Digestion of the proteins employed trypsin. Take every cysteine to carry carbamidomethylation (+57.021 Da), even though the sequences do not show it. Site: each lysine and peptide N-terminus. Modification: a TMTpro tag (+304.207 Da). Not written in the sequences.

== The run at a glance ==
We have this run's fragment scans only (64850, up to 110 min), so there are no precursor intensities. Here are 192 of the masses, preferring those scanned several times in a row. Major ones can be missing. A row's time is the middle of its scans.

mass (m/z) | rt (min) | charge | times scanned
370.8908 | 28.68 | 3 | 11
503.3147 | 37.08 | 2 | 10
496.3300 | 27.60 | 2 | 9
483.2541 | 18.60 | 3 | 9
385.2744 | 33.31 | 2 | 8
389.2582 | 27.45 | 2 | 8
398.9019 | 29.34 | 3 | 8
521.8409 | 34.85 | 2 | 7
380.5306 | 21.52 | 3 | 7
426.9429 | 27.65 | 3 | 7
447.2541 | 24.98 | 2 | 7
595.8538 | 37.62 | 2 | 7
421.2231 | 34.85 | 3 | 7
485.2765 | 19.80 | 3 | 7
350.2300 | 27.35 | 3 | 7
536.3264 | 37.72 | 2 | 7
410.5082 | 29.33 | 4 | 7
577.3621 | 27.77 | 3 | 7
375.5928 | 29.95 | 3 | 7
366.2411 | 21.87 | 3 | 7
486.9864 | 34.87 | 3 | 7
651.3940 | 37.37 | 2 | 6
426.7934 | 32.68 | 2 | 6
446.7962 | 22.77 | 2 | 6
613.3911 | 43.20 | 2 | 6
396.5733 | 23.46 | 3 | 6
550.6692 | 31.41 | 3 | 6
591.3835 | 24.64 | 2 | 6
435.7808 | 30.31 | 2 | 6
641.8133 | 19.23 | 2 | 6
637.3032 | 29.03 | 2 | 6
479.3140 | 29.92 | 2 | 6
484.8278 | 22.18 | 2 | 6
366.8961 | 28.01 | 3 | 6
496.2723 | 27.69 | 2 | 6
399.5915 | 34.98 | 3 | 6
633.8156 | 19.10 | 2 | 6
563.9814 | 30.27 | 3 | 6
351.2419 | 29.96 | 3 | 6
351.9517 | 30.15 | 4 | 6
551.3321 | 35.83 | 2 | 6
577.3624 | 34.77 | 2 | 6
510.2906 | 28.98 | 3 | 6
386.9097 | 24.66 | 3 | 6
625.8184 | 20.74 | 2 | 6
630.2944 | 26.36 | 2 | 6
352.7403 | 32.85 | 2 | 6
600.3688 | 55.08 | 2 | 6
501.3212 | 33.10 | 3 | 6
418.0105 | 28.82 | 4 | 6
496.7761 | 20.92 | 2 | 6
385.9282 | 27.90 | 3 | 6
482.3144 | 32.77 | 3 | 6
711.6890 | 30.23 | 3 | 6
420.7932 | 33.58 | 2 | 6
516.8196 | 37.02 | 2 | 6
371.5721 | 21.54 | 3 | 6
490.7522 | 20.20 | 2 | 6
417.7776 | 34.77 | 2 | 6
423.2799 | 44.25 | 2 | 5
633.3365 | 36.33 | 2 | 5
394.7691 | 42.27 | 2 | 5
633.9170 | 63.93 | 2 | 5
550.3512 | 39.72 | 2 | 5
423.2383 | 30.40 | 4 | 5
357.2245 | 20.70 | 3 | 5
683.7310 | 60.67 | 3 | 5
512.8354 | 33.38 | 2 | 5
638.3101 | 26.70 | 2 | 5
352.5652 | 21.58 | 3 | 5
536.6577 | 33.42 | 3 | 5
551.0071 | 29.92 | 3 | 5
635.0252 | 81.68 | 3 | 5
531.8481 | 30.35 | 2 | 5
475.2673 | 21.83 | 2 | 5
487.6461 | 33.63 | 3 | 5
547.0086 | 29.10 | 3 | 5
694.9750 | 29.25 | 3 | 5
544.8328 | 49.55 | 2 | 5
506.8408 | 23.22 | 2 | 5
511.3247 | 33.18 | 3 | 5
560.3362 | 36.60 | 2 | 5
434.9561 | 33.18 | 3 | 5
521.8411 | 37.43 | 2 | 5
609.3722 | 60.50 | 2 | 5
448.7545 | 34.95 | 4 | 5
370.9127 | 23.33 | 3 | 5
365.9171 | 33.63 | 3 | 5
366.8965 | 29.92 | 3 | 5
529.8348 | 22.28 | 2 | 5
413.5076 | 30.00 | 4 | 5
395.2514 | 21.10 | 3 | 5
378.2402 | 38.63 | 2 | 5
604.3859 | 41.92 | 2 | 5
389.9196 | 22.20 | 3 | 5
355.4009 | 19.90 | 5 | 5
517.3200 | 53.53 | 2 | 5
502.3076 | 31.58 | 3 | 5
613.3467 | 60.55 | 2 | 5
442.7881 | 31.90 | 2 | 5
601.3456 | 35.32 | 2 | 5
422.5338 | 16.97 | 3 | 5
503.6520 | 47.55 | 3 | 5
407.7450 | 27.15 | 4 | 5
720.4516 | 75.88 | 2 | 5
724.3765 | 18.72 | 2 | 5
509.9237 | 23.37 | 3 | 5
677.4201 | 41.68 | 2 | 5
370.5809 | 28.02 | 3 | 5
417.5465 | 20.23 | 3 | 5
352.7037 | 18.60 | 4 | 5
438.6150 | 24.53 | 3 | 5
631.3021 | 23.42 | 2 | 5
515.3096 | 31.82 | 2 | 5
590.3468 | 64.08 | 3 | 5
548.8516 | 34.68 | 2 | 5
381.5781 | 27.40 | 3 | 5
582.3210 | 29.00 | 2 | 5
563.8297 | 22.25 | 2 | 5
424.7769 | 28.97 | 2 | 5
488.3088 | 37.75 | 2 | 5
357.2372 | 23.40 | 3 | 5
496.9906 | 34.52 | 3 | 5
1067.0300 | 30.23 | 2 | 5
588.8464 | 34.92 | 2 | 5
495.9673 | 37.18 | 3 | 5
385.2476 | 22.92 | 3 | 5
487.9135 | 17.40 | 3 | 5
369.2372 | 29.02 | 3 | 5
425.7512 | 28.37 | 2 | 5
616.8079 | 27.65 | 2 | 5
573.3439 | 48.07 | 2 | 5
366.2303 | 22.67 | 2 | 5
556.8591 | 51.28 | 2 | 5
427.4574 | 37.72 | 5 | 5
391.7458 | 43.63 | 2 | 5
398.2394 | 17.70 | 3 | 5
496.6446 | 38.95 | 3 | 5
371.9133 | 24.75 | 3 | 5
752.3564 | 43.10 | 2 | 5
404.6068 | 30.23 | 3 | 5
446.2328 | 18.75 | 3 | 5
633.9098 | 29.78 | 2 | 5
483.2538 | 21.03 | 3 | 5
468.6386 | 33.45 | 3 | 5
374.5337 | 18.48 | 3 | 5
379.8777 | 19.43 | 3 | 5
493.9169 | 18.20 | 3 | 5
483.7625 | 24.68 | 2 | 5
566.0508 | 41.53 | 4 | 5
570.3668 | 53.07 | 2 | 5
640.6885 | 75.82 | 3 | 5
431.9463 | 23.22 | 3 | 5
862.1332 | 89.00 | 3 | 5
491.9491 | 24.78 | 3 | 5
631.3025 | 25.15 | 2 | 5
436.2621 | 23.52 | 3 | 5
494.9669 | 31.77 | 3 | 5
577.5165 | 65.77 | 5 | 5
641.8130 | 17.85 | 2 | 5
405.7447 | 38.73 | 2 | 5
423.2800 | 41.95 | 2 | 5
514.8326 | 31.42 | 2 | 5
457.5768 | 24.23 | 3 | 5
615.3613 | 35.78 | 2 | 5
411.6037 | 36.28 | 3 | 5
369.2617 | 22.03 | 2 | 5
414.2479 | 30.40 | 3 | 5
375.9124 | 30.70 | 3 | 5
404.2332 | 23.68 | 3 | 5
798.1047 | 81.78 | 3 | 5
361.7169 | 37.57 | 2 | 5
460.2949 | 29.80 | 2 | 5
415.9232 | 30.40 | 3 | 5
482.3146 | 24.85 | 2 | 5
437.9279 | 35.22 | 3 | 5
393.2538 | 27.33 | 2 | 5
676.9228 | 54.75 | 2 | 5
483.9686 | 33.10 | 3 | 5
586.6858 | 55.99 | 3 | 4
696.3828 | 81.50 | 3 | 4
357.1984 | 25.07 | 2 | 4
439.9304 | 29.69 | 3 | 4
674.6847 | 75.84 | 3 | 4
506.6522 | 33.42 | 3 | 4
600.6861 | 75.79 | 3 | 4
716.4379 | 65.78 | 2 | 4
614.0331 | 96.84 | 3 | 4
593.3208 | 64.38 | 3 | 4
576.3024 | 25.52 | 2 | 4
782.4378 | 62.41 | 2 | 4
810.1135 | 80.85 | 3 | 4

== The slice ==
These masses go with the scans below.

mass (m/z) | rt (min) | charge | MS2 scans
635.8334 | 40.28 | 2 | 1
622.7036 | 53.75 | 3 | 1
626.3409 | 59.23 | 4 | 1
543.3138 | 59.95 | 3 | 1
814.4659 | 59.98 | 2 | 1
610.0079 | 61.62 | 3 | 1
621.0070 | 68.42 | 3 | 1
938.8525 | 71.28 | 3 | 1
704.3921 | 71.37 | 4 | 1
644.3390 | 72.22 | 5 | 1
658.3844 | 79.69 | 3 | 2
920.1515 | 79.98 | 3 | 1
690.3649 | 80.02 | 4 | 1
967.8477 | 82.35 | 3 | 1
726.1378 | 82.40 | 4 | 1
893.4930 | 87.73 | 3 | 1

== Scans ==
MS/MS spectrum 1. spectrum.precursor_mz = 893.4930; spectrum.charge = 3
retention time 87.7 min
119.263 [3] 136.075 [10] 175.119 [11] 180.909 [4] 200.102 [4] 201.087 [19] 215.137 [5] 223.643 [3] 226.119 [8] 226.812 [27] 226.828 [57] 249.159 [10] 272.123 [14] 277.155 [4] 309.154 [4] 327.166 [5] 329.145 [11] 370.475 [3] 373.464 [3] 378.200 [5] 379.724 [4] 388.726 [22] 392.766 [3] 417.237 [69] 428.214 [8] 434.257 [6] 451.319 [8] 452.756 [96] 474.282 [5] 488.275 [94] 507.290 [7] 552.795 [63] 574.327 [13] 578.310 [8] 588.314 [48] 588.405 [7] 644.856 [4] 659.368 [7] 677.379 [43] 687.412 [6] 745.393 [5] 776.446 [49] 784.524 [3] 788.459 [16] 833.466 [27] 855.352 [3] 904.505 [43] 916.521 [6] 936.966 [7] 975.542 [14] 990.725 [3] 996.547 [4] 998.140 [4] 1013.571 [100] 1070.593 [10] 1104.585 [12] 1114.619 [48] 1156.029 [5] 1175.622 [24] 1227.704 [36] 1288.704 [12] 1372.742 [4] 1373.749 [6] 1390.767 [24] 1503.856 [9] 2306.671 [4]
Fragment ions:
175.119: y1
574.327: y5
687.412: y6
788.459: y7
916.521: y8
1013.571: y9
507.290: y9++
1114.619: y10
1227.704: y11
1390.767: y12
1503.856: y13
434.257: b1
578.310: b3
677.379: b4
776.446: b5
833.466: b6
904.505: b7
975.542: b8
1104.585: b9
1175.622: b10
1288.704: b11
996.547: y9-NH3
1373.749: y12-NH3
659.368: b4-H2O
200.102: int GAA
201.087: int AE
215.137: int LT
226.119: int PQ
249.159: int LY-CO
272.123: int AAE
277.155: int LY
309.154: int TPQ-H2O
327.166: int TPQ
329.145: int GAAE
378.200: int YLT
428.214: int TPQT
136.075: immonium Y
First choice: EGSVVGAAEALYLTPQTITGQIR
Posterior probability: 99%

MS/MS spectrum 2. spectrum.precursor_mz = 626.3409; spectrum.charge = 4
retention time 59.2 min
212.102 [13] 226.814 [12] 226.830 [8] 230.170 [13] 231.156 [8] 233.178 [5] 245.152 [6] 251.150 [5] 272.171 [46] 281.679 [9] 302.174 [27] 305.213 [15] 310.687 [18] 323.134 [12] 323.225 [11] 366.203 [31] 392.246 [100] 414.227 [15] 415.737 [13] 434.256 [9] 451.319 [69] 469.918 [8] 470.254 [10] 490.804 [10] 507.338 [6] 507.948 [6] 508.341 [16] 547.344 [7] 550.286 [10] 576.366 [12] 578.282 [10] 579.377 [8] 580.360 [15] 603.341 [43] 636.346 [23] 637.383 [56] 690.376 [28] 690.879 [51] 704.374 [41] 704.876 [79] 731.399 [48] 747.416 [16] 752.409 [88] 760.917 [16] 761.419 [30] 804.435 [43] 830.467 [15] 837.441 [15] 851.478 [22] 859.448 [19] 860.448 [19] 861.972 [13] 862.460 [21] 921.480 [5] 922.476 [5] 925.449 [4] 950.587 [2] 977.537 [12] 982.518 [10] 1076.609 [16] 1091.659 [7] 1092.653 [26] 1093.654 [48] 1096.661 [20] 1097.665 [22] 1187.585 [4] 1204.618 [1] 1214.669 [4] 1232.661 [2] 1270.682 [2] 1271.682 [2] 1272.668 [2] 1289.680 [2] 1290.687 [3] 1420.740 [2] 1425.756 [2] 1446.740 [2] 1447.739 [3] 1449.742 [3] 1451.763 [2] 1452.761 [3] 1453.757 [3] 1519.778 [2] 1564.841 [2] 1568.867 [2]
Fragment ions:
451.319: y1
580.360: y2
637.383: y3
1425.756: y10
392.246: b1
603.341: b3
731.399: b4
830.467: b5
977.537: b6
1076.609: b7
1270.682: b9
704.374: b10++
469.918: b10+++
760.917: b11++
281.679: y2-H2O++
1271.682: y9-NH3
752.409: b11-NH3++
212.102: int PN
251.150: int HL
305.213: cleaved tag
470.254: b10+++ iso1
704.876: b10++ iso1
761.419: b11++ iso1
First choice: SPNQVFVHGHLMVNGEK as its M+1 isotope
Posterior probability: 90%

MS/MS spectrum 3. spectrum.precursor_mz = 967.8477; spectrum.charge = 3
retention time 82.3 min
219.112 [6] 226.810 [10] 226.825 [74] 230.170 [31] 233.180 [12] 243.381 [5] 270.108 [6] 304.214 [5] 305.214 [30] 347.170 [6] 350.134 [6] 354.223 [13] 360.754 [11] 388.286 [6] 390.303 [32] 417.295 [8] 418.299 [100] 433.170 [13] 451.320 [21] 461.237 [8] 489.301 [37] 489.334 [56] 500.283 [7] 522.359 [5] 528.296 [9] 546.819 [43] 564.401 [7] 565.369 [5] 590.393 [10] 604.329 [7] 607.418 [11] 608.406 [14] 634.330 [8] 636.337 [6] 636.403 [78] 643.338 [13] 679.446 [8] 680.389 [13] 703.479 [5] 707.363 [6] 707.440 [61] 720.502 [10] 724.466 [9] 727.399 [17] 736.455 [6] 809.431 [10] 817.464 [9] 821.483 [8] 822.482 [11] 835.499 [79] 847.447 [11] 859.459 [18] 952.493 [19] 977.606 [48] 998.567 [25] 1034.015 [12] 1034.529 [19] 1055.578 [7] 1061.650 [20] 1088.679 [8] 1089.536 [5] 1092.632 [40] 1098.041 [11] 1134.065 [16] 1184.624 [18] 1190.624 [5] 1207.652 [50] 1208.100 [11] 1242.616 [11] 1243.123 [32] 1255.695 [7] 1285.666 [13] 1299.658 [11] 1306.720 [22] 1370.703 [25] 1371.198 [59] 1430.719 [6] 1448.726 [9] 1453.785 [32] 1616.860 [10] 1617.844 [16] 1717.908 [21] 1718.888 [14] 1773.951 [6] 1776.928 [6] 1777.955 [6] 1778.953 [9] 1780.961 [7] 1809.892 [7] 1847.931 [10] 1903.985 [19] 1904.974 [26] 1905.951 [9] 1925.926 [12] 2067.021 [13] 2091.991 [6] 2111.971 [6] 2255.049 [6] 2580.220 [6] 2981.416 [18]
Fragment ions:
607.418: y2
304.214: y2++
720.502: y3
360.754: y3++
977.606: y5
489.301: y5++
1092.632: y6
546.819: y6++
1207.652: y7
604.329: y7++
1306.720: y8
1453.785: y9
727.399: y9++
1616.860: y10
1717.908: y11
859.459: y11++
1903.985: y13
952.493: y13++
2067.021: y14
1034.015: y14++
1098.041: y15++
1242.616: y18++
418.299: b1
489.334: b2
636.403: b3
707.440: b4
835.499: b5
998.567: b6
1055.578: b7
1184.624: b8
1285.666: b9
1448.726: b10
1809.892: b13
590.393: y2-NH3
703.479: y3-NH3
1190.624: y7-NH3
1089.536: y15-NH3++
1430.719: b10-H2O
390.303: a1
608.406: a3
679.446: a4
219.112: int AF
347.170: int FAQ
350.134: int YGE
305.214: cleaved tag
1243.123: y18++ iso1
1904.974: y13 iso1
First choice: LAFAQYGETYFVDDQEIKR
Posterior probability: 99%

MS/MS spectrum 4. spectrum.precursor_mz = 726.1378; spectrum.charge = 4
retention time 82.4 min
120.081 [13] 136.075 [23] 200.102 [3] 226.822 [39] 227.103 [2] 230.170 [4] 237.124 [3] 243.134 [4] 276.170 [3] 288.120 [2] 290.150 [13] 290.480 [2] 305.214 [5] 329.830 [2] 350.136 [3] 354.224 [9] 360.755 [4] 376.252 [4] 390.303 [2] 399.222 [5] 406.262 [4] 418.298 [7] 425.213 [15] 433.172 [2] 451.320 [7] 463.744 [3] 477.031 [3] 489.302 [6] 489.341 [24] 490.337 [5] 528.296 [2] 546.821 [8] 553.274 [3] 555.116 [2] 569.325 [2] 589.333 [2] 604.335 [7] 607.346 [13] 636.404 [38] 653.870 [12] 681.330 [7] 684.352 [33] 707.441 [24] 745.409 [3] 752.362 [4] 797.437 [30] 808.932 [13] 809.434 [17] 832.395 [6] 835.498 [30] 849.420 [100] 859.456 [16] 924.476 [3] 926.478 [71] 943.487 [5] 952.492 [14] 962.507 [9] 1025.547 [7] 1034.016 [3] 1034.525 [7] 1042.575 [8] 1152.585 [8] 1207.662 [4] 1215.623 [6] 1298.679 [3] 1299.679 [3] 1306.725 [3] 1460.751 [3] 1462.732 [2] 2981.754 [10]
The same neutral mass as scan 3, in a different charge state and at about the same time. The peaks in common include that scan's y5++, y6++, y7, y7++, y8, y11++, y13++ and y14++.
Fragment ions:
360.755: y3++
489.302: y5++
546.821: y6++
1207.662: y7
604.335: y7++
1306.725: y8
653.870: y8++
808.932: y10++
859.456: y11++
952.492: y13++
1034.016: y14++
418.298: b1
489.341: b2
636.404: b3
707.441: b4
835.498: b5
943.487: y13-H2O++
390.303: a1
288.120: int GET
290.150: int AFA
350.136: int YGE
120.081: immonium F
136.075: immonium Y
305.214: cleaved tag
809.434: y10++ iso1
First choice: LAFAQYGETYFVDDQEIKR
Posterior probability: 99%

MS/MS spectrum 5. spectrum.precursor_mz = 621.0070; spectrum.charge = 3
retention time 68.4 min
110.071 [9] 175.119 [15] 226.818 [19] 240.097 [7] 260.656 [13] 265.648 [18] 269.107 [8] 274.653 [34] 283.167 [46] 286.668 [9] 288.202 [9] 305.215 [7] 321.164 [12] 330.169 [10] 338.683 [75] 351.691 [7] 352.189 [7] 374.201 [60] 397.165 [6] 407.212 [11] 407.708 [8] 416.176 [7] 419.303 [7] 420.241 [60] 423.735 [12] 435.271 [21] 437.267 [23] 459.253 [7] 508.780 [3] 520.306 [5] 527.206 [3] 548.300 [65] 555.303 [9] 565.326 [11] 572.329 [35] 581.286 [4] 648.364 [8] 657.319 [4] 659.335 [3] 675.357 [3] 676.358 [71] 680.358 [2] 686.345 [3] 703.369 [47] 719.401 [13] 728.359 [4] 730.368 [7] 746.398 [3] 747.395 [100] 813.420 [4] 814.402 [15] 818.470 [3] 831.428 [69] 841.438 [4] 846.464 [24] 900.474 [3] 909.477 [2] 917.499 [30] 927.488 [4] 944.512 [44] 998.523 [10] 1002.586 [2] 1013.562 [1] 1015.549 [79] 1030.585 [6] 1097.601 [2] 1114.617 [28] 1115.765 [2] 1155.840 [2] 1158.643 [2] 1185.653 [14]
Fragment ions:
175.119: y1
288.202: y2
435.271: y3
572.329: y4
286.668: y4++
703.369: y5
352.189: y5++
831.428: y6
944.512: y7
1015.549: y8
1114.617: y9
1185.653: y10
420.241: b1
548.300: b2
676.358: b3
747.395: b4
846.464: b5
917.499: b6
1030.585: b7
1158.643: b8
555.303: y4-NH3
686.345: y5-NH3
814.402: y6-NH3
407.708: y6-NH3++
927.488: y7-NH3
998.523: y8-NH3
659.335: b3-NH3
730.368: b4-NH3
900.474: b6-NH3
1013.562: b7-NH3
520.306: a2
648.364: a3
719.401: a4
818.470: a5
1002.586: a7
269.107: int MH
397.165: int QMH
416.176: int MHF
110.071: immonium H
305.215: cleaved tag
First choice: DQQAVAIQMHFLR
Posterior probability: 99%

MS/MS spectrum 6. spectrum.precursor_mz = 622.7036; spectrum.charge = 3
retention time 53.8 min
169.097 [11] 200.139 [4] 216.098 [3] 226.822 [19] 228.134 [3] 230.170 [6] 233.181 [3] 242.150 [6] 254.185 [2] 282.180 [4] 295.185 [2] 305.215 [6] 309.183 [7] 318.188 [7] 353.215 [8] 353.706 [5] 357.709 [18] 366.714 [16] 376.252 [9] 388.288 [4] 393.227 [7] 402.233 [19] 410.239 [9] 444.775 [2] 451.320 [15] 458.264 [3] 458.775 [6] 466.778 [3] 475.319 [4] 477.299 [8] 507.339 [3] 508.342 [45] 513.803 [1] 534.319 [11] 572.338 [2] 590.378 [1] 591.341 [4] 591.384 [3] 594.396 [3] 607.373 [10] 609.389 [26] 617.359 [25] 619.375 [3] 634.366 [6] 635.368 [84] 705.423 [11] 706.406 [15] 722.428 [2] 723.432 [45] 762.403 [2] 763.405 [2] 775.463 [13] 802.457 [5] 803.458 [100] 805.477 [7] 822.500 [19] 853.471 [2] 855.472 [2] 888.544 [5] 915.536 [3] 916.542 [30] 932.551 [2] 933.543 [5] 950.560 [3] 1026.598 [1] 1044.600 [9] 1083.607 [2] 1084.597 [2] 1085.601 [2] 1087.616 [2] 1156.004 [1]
Fragment ions:
451.320: y1
508.342: y2
609.389: y3
723.432: y4
822.500: y5
950.560: y6
376.252: b1
477.299: b2
534.319: b3
635.368: b4
803.458: b6
916.542: b7
1044.600: b8
591.384: y3-H2O
705.423: y4-H2O
706.406: y4-NH3
353.215: y4-H2O++
353.706: y4-NH3++
805.477: y5-NH3
932.551: y6-H2O
466.778: y6-H2O++
617.359: b4-H2O
1026.598: b8-H2O
607.373: a4
775.463: a6
888.544: a7
169.097: int PA
200.139: int QV-CO
216.098: int NT
228.134: int QV
242.150: int IQ
282.180: int PAI
410.239: int PAIQ
305.215: cleaved tag
First choice: ATGTPAIQVNTGK
Posterior probability: 99%

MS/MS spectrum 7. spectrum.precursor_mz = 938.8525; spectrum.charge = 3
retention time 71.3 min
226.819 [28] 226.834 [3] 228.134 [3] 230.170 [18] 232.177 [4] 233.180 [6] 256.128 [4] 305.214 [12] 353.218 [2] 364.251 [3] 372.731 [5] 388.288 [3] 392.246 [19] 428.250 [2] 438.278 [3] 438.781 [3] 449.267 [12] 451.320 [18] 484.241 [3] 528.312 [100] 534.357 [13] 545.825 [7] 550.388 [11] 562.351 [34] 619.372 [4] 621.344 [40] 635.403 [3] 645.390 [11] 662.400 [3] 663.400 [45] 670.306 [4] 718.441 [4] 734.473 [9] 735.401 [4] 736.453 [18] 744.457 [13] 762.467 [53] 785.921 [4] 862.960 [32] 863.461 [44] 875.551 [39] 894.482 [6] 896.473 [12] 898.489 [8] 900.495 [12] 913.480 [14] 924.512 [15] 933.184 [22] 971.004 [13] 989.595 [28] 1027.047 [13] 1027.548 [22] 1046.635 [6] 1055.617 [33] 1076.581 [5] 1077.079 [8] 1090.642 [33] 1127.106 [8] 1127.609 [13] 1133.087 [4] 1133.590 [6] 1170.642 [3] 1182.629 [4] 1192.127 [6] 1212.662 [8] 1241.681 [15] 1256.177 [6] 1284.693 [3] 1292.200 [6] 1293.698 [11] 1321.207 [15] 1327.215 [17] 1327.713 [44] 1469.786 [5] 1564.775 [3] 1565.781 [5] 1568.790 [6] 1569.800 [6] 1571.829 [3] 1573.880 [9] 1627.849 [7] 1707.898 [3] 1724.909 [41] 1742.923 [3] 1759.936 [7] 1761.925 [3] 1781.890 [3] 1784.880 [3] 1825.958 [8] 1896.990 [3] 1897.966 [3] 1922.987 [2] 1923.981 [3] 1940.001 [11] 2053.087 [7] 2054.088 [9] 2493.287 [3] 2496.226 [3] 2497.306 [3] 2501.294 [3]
Fragment ions:
451.320: y1
550.388: y2
736.453: y4
1055.617: y6
528.312: y6++
1170.642: y7
1241.681: y8
621.344: y8++
1469.786: y10
735.401: y10++
785.921: y11++
1627.849: y12
1724.909: y13
862.960: y13++
1825.958: y14
913.480: y14++
1940.001: y15
2053.087: y16
1027.047: y16++
1076.581: y17++
1127.106: y18++
392.246: b1
449.267: b2
562.351: b3
663.400: b4
762.467: b5
875.551: b6
989.595: b7
1090.642: b8
1573.880: b13
1759.936: b15
1922.987: b16
1133.087: b19++
1182.629: b20++
662.400: y3-NH3
718.441: y4-H2O
1707.898: y13-NH3
645.390: b4-H2O
744.457: b5-H2O
1742.923: b15-NH3
364.251: a1
534.357: a3
635.403: a4
734.473: a5
933.184: prec-NH3+++
228.134: int LN
256.128: int TPG
428.250: int TVLN
484.241: int PGTID
305.214: cleaved tag
863.461: y13++ iso1
1027.548: y16++ iso1
1077.079: y17++ iso1
1127.609: y18++ iso1
1133.590: b19++ iso1
1923.981: b16 iso1
2054.088: y16 iso1
First choice: SGLTVLNTPGTIDADYRGEVK
Posterior probability: 99%

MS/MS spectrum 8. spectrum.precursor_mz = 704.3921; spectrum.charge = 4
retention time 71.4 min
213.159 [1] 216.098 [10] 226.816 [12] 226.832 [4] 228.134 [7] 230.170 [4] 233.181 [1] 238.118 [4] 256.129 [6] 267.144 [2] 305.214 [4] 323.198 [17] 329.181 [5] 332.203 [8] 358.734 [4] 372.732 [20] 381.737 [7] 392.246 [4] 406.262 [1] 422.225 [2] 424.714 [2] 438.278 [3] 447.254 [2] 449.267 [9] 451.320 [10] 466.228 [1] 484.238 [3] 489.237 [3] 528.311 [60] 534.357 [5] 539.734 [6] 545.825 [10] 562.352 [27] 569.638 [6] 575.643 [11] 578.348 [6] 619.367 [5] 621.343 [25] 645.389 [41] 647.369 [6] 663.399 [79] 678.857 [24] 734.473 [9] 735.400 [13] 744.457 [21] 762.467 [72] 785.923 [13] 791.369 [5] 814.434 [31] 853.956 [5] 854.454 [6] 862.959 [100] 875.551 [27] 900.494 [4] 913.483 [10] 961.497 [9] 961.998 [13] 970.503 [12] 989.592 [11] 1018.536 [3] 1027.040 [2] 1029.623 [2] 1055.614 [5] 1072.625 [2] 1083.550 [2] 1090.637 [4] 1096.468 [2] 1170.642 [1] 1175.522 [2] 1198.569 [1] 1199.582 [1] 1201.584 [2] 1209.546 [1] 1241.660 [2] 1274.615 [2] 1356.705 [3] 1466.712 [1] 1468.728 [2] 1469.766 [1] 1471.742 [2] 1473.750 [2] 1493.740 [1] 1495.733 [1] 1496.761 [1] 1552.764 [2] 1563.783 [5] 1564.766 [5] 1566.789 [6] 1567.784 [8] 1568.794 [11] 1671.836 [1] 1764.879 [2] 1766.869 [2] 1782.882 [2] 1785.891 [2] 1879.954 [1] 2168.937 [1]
Same neutral mass as scan 7, in a different charge state and at about the same time. Shared peaks include that scan's y6++, y7, y8++, y10++, y11++, y13++, y14++ and y16++.
Fragment ions:
451.320: y1
1055.614: y6
528.311: y6++
1170.642: y7
621.343: y8++
1356.705: y9
678.857: y9++
735.400: y10++
785.923: y11++
814.434: y12++
862.959: y13++
575.643: y13+++
913.483: y14++
970.503: y15++
1027.040: y16++
392.246: b1
449.267: b2
562.352: b3
663.399: b4
762.467: b5
875.551: b6
989.592: b7
1090.637: b8
853.956: y13-H2O++
854.454: y13-NH3++
961.497: y15-H2O++
961.998: y15-NH3++
1018.536: y16-NH3++
645.389: b4-H2O
744.457: b5-H2O
1072.625: b8-H2O
534.357: a3
734.473: a5
213.159: int VL
216.098: int NT
228.134: int LN
238.118: int TPG-H2O
256.129: int TPG
329.181: int LNT
484.238: int PGTID
305.214: cleaved tag
First choice: SGLTVLNTPGTIDADYRGEVK
Posterior probability: 99%

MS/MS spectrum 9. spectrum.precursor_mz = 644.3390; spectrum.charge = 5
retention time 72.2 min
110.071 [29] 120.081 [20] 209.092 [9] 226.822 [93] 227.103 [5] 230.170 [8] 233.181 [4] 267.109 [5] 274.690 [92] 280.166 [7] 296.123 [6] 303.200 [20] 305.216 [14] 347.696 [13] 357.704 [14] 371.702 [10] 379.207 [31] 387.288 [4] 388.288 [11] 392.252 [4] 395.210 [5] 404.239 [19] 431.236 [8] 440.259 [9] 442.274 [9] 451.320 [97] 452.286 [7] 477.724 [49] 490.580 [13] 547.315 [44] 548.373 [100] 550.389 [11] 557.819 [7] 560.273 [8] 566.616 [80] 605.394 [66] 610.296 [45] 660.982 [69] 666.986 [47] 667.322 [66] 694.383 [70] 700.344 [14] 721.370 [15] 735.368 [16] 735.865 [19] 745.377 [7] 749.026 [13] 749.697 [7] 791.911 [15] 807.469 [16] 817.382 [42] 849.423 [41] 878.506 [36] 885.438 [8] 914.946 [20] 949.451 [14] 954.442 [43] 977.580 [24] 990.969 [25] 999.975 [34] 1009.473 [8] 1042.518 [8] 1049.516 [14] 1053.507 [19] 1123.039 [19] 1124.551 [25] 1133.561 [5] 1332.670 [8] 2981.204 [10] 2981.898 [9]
Fragment ions:
451.320: y1
548.373: y2
274.690: y2++
605.394: y3
303.200: y3++
442.274: b1
371.702: b3++
610.296: b7++
1332.670: b8
735.368: b9++
490.580: b9+++
791.911: b10++
849.423: b11++
566.616: b11+++
914.946: b12++
1123.039: b16++
749.026: b16+++
949.451: b13-H2O++
999.975: b14-H2O++
1049.516: b15-H2O++
209.092: int EP-H2O
227.103: int EP
110.071: immonium H
120.081: immonium F
305.216: cleaved tag
735.865: b9++ iso1
First choice: HYHFNDTLHLDMSTVEPSLAGPK
Posterior probability: 99%

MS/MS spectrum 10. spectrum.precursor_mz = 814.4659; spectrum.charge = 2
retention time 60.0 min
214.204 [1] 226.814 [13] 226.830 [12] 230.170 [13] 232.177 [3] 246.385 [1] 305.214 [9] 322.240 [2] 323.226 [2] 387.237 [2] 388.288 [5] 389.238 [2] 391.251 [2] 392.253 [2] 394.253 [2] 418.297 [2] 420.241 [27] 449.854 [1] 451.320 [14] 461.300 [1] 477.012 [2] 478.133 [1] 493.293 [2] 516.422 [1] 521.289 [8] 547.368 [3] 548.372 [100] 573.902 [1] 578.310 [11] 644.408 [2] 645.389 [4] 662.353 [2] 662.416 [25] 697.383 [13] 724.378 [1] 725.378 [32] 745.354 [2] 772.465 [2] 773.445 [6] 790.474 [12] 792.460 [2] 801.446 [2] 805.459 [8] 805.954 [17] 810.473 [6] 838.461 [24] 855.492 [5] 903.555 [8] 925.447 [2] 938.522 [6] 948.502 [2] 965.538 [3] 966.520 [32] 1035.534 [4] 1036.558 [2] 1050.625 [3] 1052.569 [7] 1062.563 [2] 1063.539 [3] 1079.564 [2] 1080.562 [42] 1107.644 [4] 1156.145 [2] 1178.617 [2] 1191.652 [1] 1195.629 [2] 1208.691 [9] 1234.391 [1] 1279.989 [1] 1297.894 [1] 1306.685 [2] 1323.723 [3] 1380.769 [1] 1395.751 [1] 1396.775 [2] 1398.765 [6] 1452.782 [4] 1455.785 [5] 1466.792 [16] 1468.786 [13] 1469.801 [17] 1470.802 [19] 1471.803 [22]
Fragment ions:
451.320: y1
548.372: y2
662.416: y3
790.474: y4
903.555: y5
1050.625: y6
1107.644: y7
1208.691: y8
420.241: b1
521.289: b2
578.310: b3
725.378: b4
838.461: b5
966.520: b6
1080.562: b7
644.408: y3-H2O
645.389: y3-NH3
772.465: y4-H2O
773.445: y4-NH3
948.502: b6-H2O
1063.539: b7-NH3
493.293: a2
697.383: a4
810.473: a5
938.522: a6
1052.569: a7
805.459: prec-H2O++
805.954: prec-NH3++
305.214: cleaved tag
First choice: DTGFLQNPK
Posterior probability: 99%

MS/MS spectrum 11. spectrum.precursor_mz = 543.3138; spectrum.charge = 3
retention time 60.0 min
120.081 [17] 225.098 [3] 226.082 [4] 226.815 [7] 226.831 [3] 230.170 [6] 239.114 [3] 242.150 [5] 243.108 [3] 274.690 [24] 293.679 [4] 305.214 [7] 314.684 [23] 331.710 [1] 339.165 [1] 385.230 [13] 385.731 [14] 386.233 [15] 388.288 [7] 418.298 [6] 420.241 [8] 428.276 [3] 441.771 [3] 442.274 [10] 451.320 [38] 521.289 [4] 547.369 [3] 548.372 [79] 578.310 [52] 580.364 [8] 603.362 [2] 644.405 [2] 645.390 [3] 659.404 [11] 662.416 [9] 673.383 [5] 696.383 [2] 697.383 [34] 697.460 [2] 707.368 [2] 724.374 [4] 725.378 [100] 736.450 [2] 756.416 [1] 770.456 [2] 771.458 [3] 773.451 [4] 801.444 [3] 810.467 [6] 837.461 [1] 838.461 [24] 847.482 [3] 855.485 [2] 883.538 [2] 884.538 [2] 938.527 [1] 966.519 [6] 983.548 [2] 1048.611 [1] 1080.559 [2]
The same neutral mass as scan 10, in a different charge state and at about the same time. The peaks in common include that scan's b3, b4, b5, b6, b7, y1, y2 and y3.
Fragment ions:
451.320: y1
548.372: y2
274.690: y2++
662.416: y3
331.710: y3++
420.241: b1
521.289: b2
578.310: b3
725.378: b4
838.461: b5
966.519: b6
1080.559: b7
644.405: y3-H2O
645.390: y3-NH3
773.451: y4-NH3
707.368: b4-H2O
697.383: a4
810.467: a5
938.527: a6
242.150: int LQ
243.108: int QN
120.081: immonium F
305.214: cleaved tag
First choice: DTGFLQNPK
Posterior probability: 99%

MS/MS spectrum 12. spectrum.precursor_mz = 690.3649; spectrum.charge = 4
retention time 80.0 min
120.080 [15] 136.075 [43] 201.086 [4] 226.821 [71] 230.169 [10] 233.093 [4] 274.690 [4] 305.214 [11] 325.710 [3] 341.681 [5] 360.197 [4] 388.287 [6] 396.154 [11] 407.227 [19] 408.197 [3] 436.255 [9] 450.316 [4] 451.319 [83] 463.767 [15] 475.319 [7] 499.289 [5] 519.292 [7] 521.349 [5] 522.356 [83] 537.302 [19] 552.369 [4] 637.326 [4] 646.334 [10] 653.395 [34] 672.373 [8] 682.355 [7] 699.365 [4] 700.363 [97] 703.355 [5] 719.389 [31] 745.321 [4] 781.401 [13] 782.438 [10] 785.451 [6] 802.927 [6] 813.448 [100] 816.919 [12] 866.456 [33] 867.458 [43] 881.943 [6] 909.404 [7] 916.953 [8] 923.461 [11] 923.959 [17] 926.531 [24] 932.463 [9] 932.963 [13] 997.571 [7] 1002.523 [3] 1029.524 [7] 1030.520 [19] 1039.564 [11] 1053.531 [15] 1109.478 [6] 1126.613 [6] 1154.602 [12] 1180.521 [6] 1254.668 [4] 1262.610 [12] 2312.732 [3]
Fragment ions:
451.319: y1
522.356: y2
653.395: y3
782.438: y4
1154.602: y8
646.334: y9++
703.355: y10++
781.401: y12++
816.919: y13++
916.953: y15++
436.255: b1
537.302: b2
700.363: b3
813.448: b4
926.531: b5
997.571: b6
1126.613: b7
1254.668: b9
802.927: b12++
932.463: b15++
1053.531: b17++
637.326: y9-H2O++
519.292: b2-H2O
682.355: b3-H2O
923.461: b15-H2O++
672.373: a3
785.451: a4
201.086: int AE
408.197: int GVNH
136.075: immonium Y
305.214: cleaved tag
923.959: b15-H2O++ iso1
932.963: b15++ iso1
First choice: MTYIIAEAGVNHN[Deamidated]GSLEMAK
Posterior probability: 99%

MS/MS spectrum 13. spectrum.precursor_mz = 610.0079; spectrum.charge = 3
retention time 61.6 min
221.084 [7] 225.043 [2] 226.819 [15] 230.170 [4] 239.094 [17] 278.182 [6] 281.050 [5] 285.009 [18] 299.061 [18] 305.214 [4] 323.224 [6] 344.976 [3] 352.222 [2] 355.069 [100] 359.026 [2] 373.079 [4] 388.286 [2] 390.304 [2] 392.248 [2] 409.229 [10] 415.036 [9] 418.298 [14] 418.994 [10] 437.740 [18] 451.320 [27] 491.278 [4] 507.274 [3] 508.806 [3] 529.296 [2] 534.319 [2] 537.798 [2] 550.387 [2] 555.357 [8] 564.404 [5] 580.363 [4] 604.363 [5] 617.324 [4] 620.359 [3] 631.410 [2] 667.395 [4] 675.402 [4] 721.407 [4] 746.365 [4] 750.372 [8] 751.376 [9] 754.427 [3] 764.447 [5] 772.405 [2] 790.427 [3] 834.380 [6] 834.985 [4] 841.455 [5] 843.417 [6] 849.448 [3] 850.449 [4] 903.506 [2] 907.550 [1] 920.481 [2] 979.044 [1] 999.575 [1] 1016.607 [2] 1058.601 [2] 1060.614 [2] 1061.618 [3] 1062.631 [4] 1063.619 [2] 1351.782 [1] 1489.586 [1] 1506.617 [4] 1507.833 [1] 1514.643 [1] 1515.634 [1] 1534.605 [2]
Fragment ions:
451.320: y1
580.363: y2
667.395: y3
754.427: y4
841.455: y5
418.298: b1
555.357: b2
278.182: b2++
409.229: b4++
437.740: b5++
537.798: b7++
390.304: a1
305.214: cleaved tag
First choice: IHFDGLSSSEK
Posterior probability: 99%

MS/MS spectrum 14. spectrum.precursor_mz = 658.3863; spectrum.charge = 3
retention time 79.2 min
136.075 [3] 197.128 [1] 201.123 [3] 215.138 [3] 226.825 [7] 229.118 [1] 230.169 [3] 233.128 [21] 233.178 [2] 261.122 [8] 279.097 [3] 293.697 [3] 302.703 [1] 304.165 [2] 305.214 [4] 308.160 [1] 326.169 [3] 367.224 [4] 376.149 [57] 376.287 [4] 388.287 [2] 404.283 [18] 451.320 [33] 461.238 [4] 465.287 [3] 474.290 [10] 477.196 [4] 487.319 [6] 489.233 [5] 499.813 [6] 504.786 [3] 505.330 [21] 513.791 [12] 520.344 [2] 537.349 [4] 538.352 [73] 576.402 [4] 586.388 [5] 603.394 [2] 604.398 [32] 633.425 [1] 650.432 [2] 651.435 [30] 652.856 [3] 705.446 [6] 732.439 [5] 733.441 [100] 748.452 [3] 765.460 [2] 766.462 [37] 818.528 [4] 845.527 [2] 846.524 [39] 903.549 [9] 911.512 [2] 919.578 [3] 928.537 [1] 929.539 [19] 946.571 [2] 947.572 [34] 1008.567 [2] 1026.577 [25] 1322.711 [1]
Fragment ions:
451.320: y1
538.352: y2
651.435: y3
766.462: y4
1026.577: y6
513.791: y6++
404.283: b1
505.330: b2
604.398: b3
733.441: b4
846.524: b5
947.572: b6
1322.711: b9
520.344: y2-H2O
633.425: y3-H2O
748.452: y4-H2O
911.512: y5-H2O
1008.567: y6-H2O
504.786: y6-H2O++
487.319: b2-H2O
586.388: b3-H2O
376.287: a1
576.402: a3
705.446: a4
818.528: a5
919.578: a6
197.128: int LT-H2O
201.123: int TV
215.138: int LT
229.118: int VE
233.128: int PY-CO
261.122: int PY
279.097: int YD
376.149: int PYD
477.196: int TPYD
489.233: int PYDL
136.075: immonium Y
305.214: cleaved tag
First choice: VTVELTPYDLSK
Posterior probability: 99%

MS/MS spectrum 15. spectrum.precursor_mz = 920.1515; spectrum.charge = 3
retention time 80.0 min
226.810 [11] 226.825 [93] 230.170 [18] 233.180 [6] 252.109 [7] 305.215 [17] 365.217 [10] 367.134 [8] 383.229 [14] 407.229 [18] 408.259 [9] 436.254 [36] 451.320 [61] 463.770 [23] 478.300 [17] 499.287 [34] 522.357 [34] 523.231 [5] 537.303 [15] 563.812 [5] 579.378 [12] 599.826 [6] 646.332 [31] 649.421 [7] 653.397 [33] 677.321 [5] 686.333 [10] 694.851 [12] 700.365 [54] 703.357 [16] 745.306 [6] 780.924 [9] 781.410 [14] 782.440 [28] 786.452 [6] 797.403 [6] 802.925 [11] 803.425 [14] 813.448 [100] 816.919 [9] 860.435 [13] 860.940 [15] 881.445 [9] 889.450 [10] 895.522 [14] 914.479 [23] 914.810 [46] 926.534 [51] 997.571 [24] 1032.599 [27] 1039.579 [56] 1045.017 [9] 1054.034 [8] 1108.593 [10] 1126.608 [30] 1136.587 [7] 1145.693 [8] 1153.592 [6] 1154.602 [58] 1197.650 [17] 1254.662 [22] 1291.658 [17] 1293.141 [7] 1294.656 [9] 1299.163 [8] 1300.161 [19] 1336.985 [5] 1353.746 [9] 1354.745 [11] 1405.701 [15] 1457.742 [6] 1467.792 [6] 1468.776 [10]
Same neutral mass as scan 12, at another charge and at about the same time. Recurring here: scan 12's y2, y3, y4, y8, y9++, y10++, y12++ and y13++.
Fragment ions:
451.320: y1
522.357: y2
653.397: y3
782.440: y4
895.522: y5
1039.579: y7
1154.602: y8
1291.658: y9
646.332: y9++
1405.701: y10
703.357: y10++
781.410: y12++
816.919: y13++
881.445: y14++
436.254: b1
537.303: b2
700.365: b3
813.448: b4
926.534: b5
997.571: b6
1126.608: b7
1197.650: b8
1254.662: b9
1353.746: b10
1467.792: b11
802.925: b12++
860.435: b13++
1136.587: y8-H2O
1153.592: y19-NH3++
1108.593: b7-H2O
1045.017: b17-NH3++
408.259: a1
914.479: prec-NH3+++
252.109: int NH
367.134: int NHN[Deamidated]
305.215: cleaved tag
803.425: b12++ iso1
860.940: b13++ iso1
914.810: prec-NH3+++ iso1
1354.745: b10 iso1
First choice: MTYIIAEAGVNHN[Deamidated]GSLEMAK
Posterior probability: 99%

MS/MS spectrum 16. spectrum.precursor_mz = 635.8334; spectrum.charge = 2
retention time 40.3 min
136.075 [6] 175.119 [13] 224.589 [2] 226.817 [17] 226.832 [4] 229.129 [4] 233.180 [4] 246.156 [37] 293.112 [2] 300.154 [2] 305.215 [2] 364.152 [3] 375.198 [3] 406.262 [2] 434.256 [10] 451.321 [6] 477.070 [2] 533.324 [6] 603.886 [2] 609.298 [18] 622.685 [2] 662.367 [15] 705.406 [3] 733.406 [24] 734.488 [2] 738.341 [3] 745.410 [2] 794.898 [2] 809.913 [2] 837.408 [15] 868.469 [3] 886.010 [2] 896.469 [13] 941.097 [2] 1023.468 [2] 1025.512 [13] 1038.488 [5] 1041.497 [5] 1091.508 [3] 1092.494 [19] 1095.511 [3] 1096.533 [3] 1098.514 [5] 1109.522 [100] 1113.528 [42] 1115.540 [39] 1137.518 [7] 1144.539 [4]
Fragment ions:
175.119: y1
246.156: y2
375.198: y3
609.298: y5
738.341: y6
837.408: y7
434.256: b1
533.324: b2
662.367: b3
733.406: b4
896.469: b5
1025.512: b6
229.129: y2-NH3
406.262: a1
705.406: a4
868.469: a5
300.154: int VEA
364.152: int EAY
136.075: immonium Y
305.215: cleaved tag
First choice: EVEAYEAR
Posterior probability: 99%

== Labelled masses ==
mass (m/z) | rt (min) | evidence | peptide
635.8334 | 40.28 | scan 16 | EVEAYEAR
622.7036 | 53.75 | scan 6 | ATGTPAIQVNTGK
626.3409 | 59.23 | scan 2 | SPNQVFVHGHLMVNGEK as its M+1 isotope
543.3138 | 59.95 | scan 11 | DTGFLQNPK
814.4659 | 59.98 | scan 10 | DTGFLQNPK
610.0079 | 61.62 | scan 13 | IHFDGLSSSEK
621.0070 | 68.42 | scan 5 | DQQAVAIQMHFLR
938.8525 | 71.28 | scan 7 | SGLTVLNTPGTIDADYRGEVK
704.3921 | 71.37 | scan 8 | SGLTVLNTPGTIDADYRGEVK
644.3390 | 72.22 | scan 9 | HYHFNDTLHLDMSTVEPSLAGPK
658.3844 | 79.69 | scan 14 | VTVELTPYDLSK
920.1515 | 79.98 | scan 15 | MTYIIAEAGVNHN[Deamidated]GSLEMAK
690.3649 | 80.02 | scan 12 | MTYIIAEAGVNHN[Deamidated]GSLEMAK
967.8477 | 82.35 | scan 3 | LAFAQYGETYFVDDQEIKR
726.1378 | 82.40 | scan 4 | LAFAQYGETYFVDDQEIKR
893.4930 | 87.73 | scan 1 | EGSVVGAAEALYLTPQTITGQIR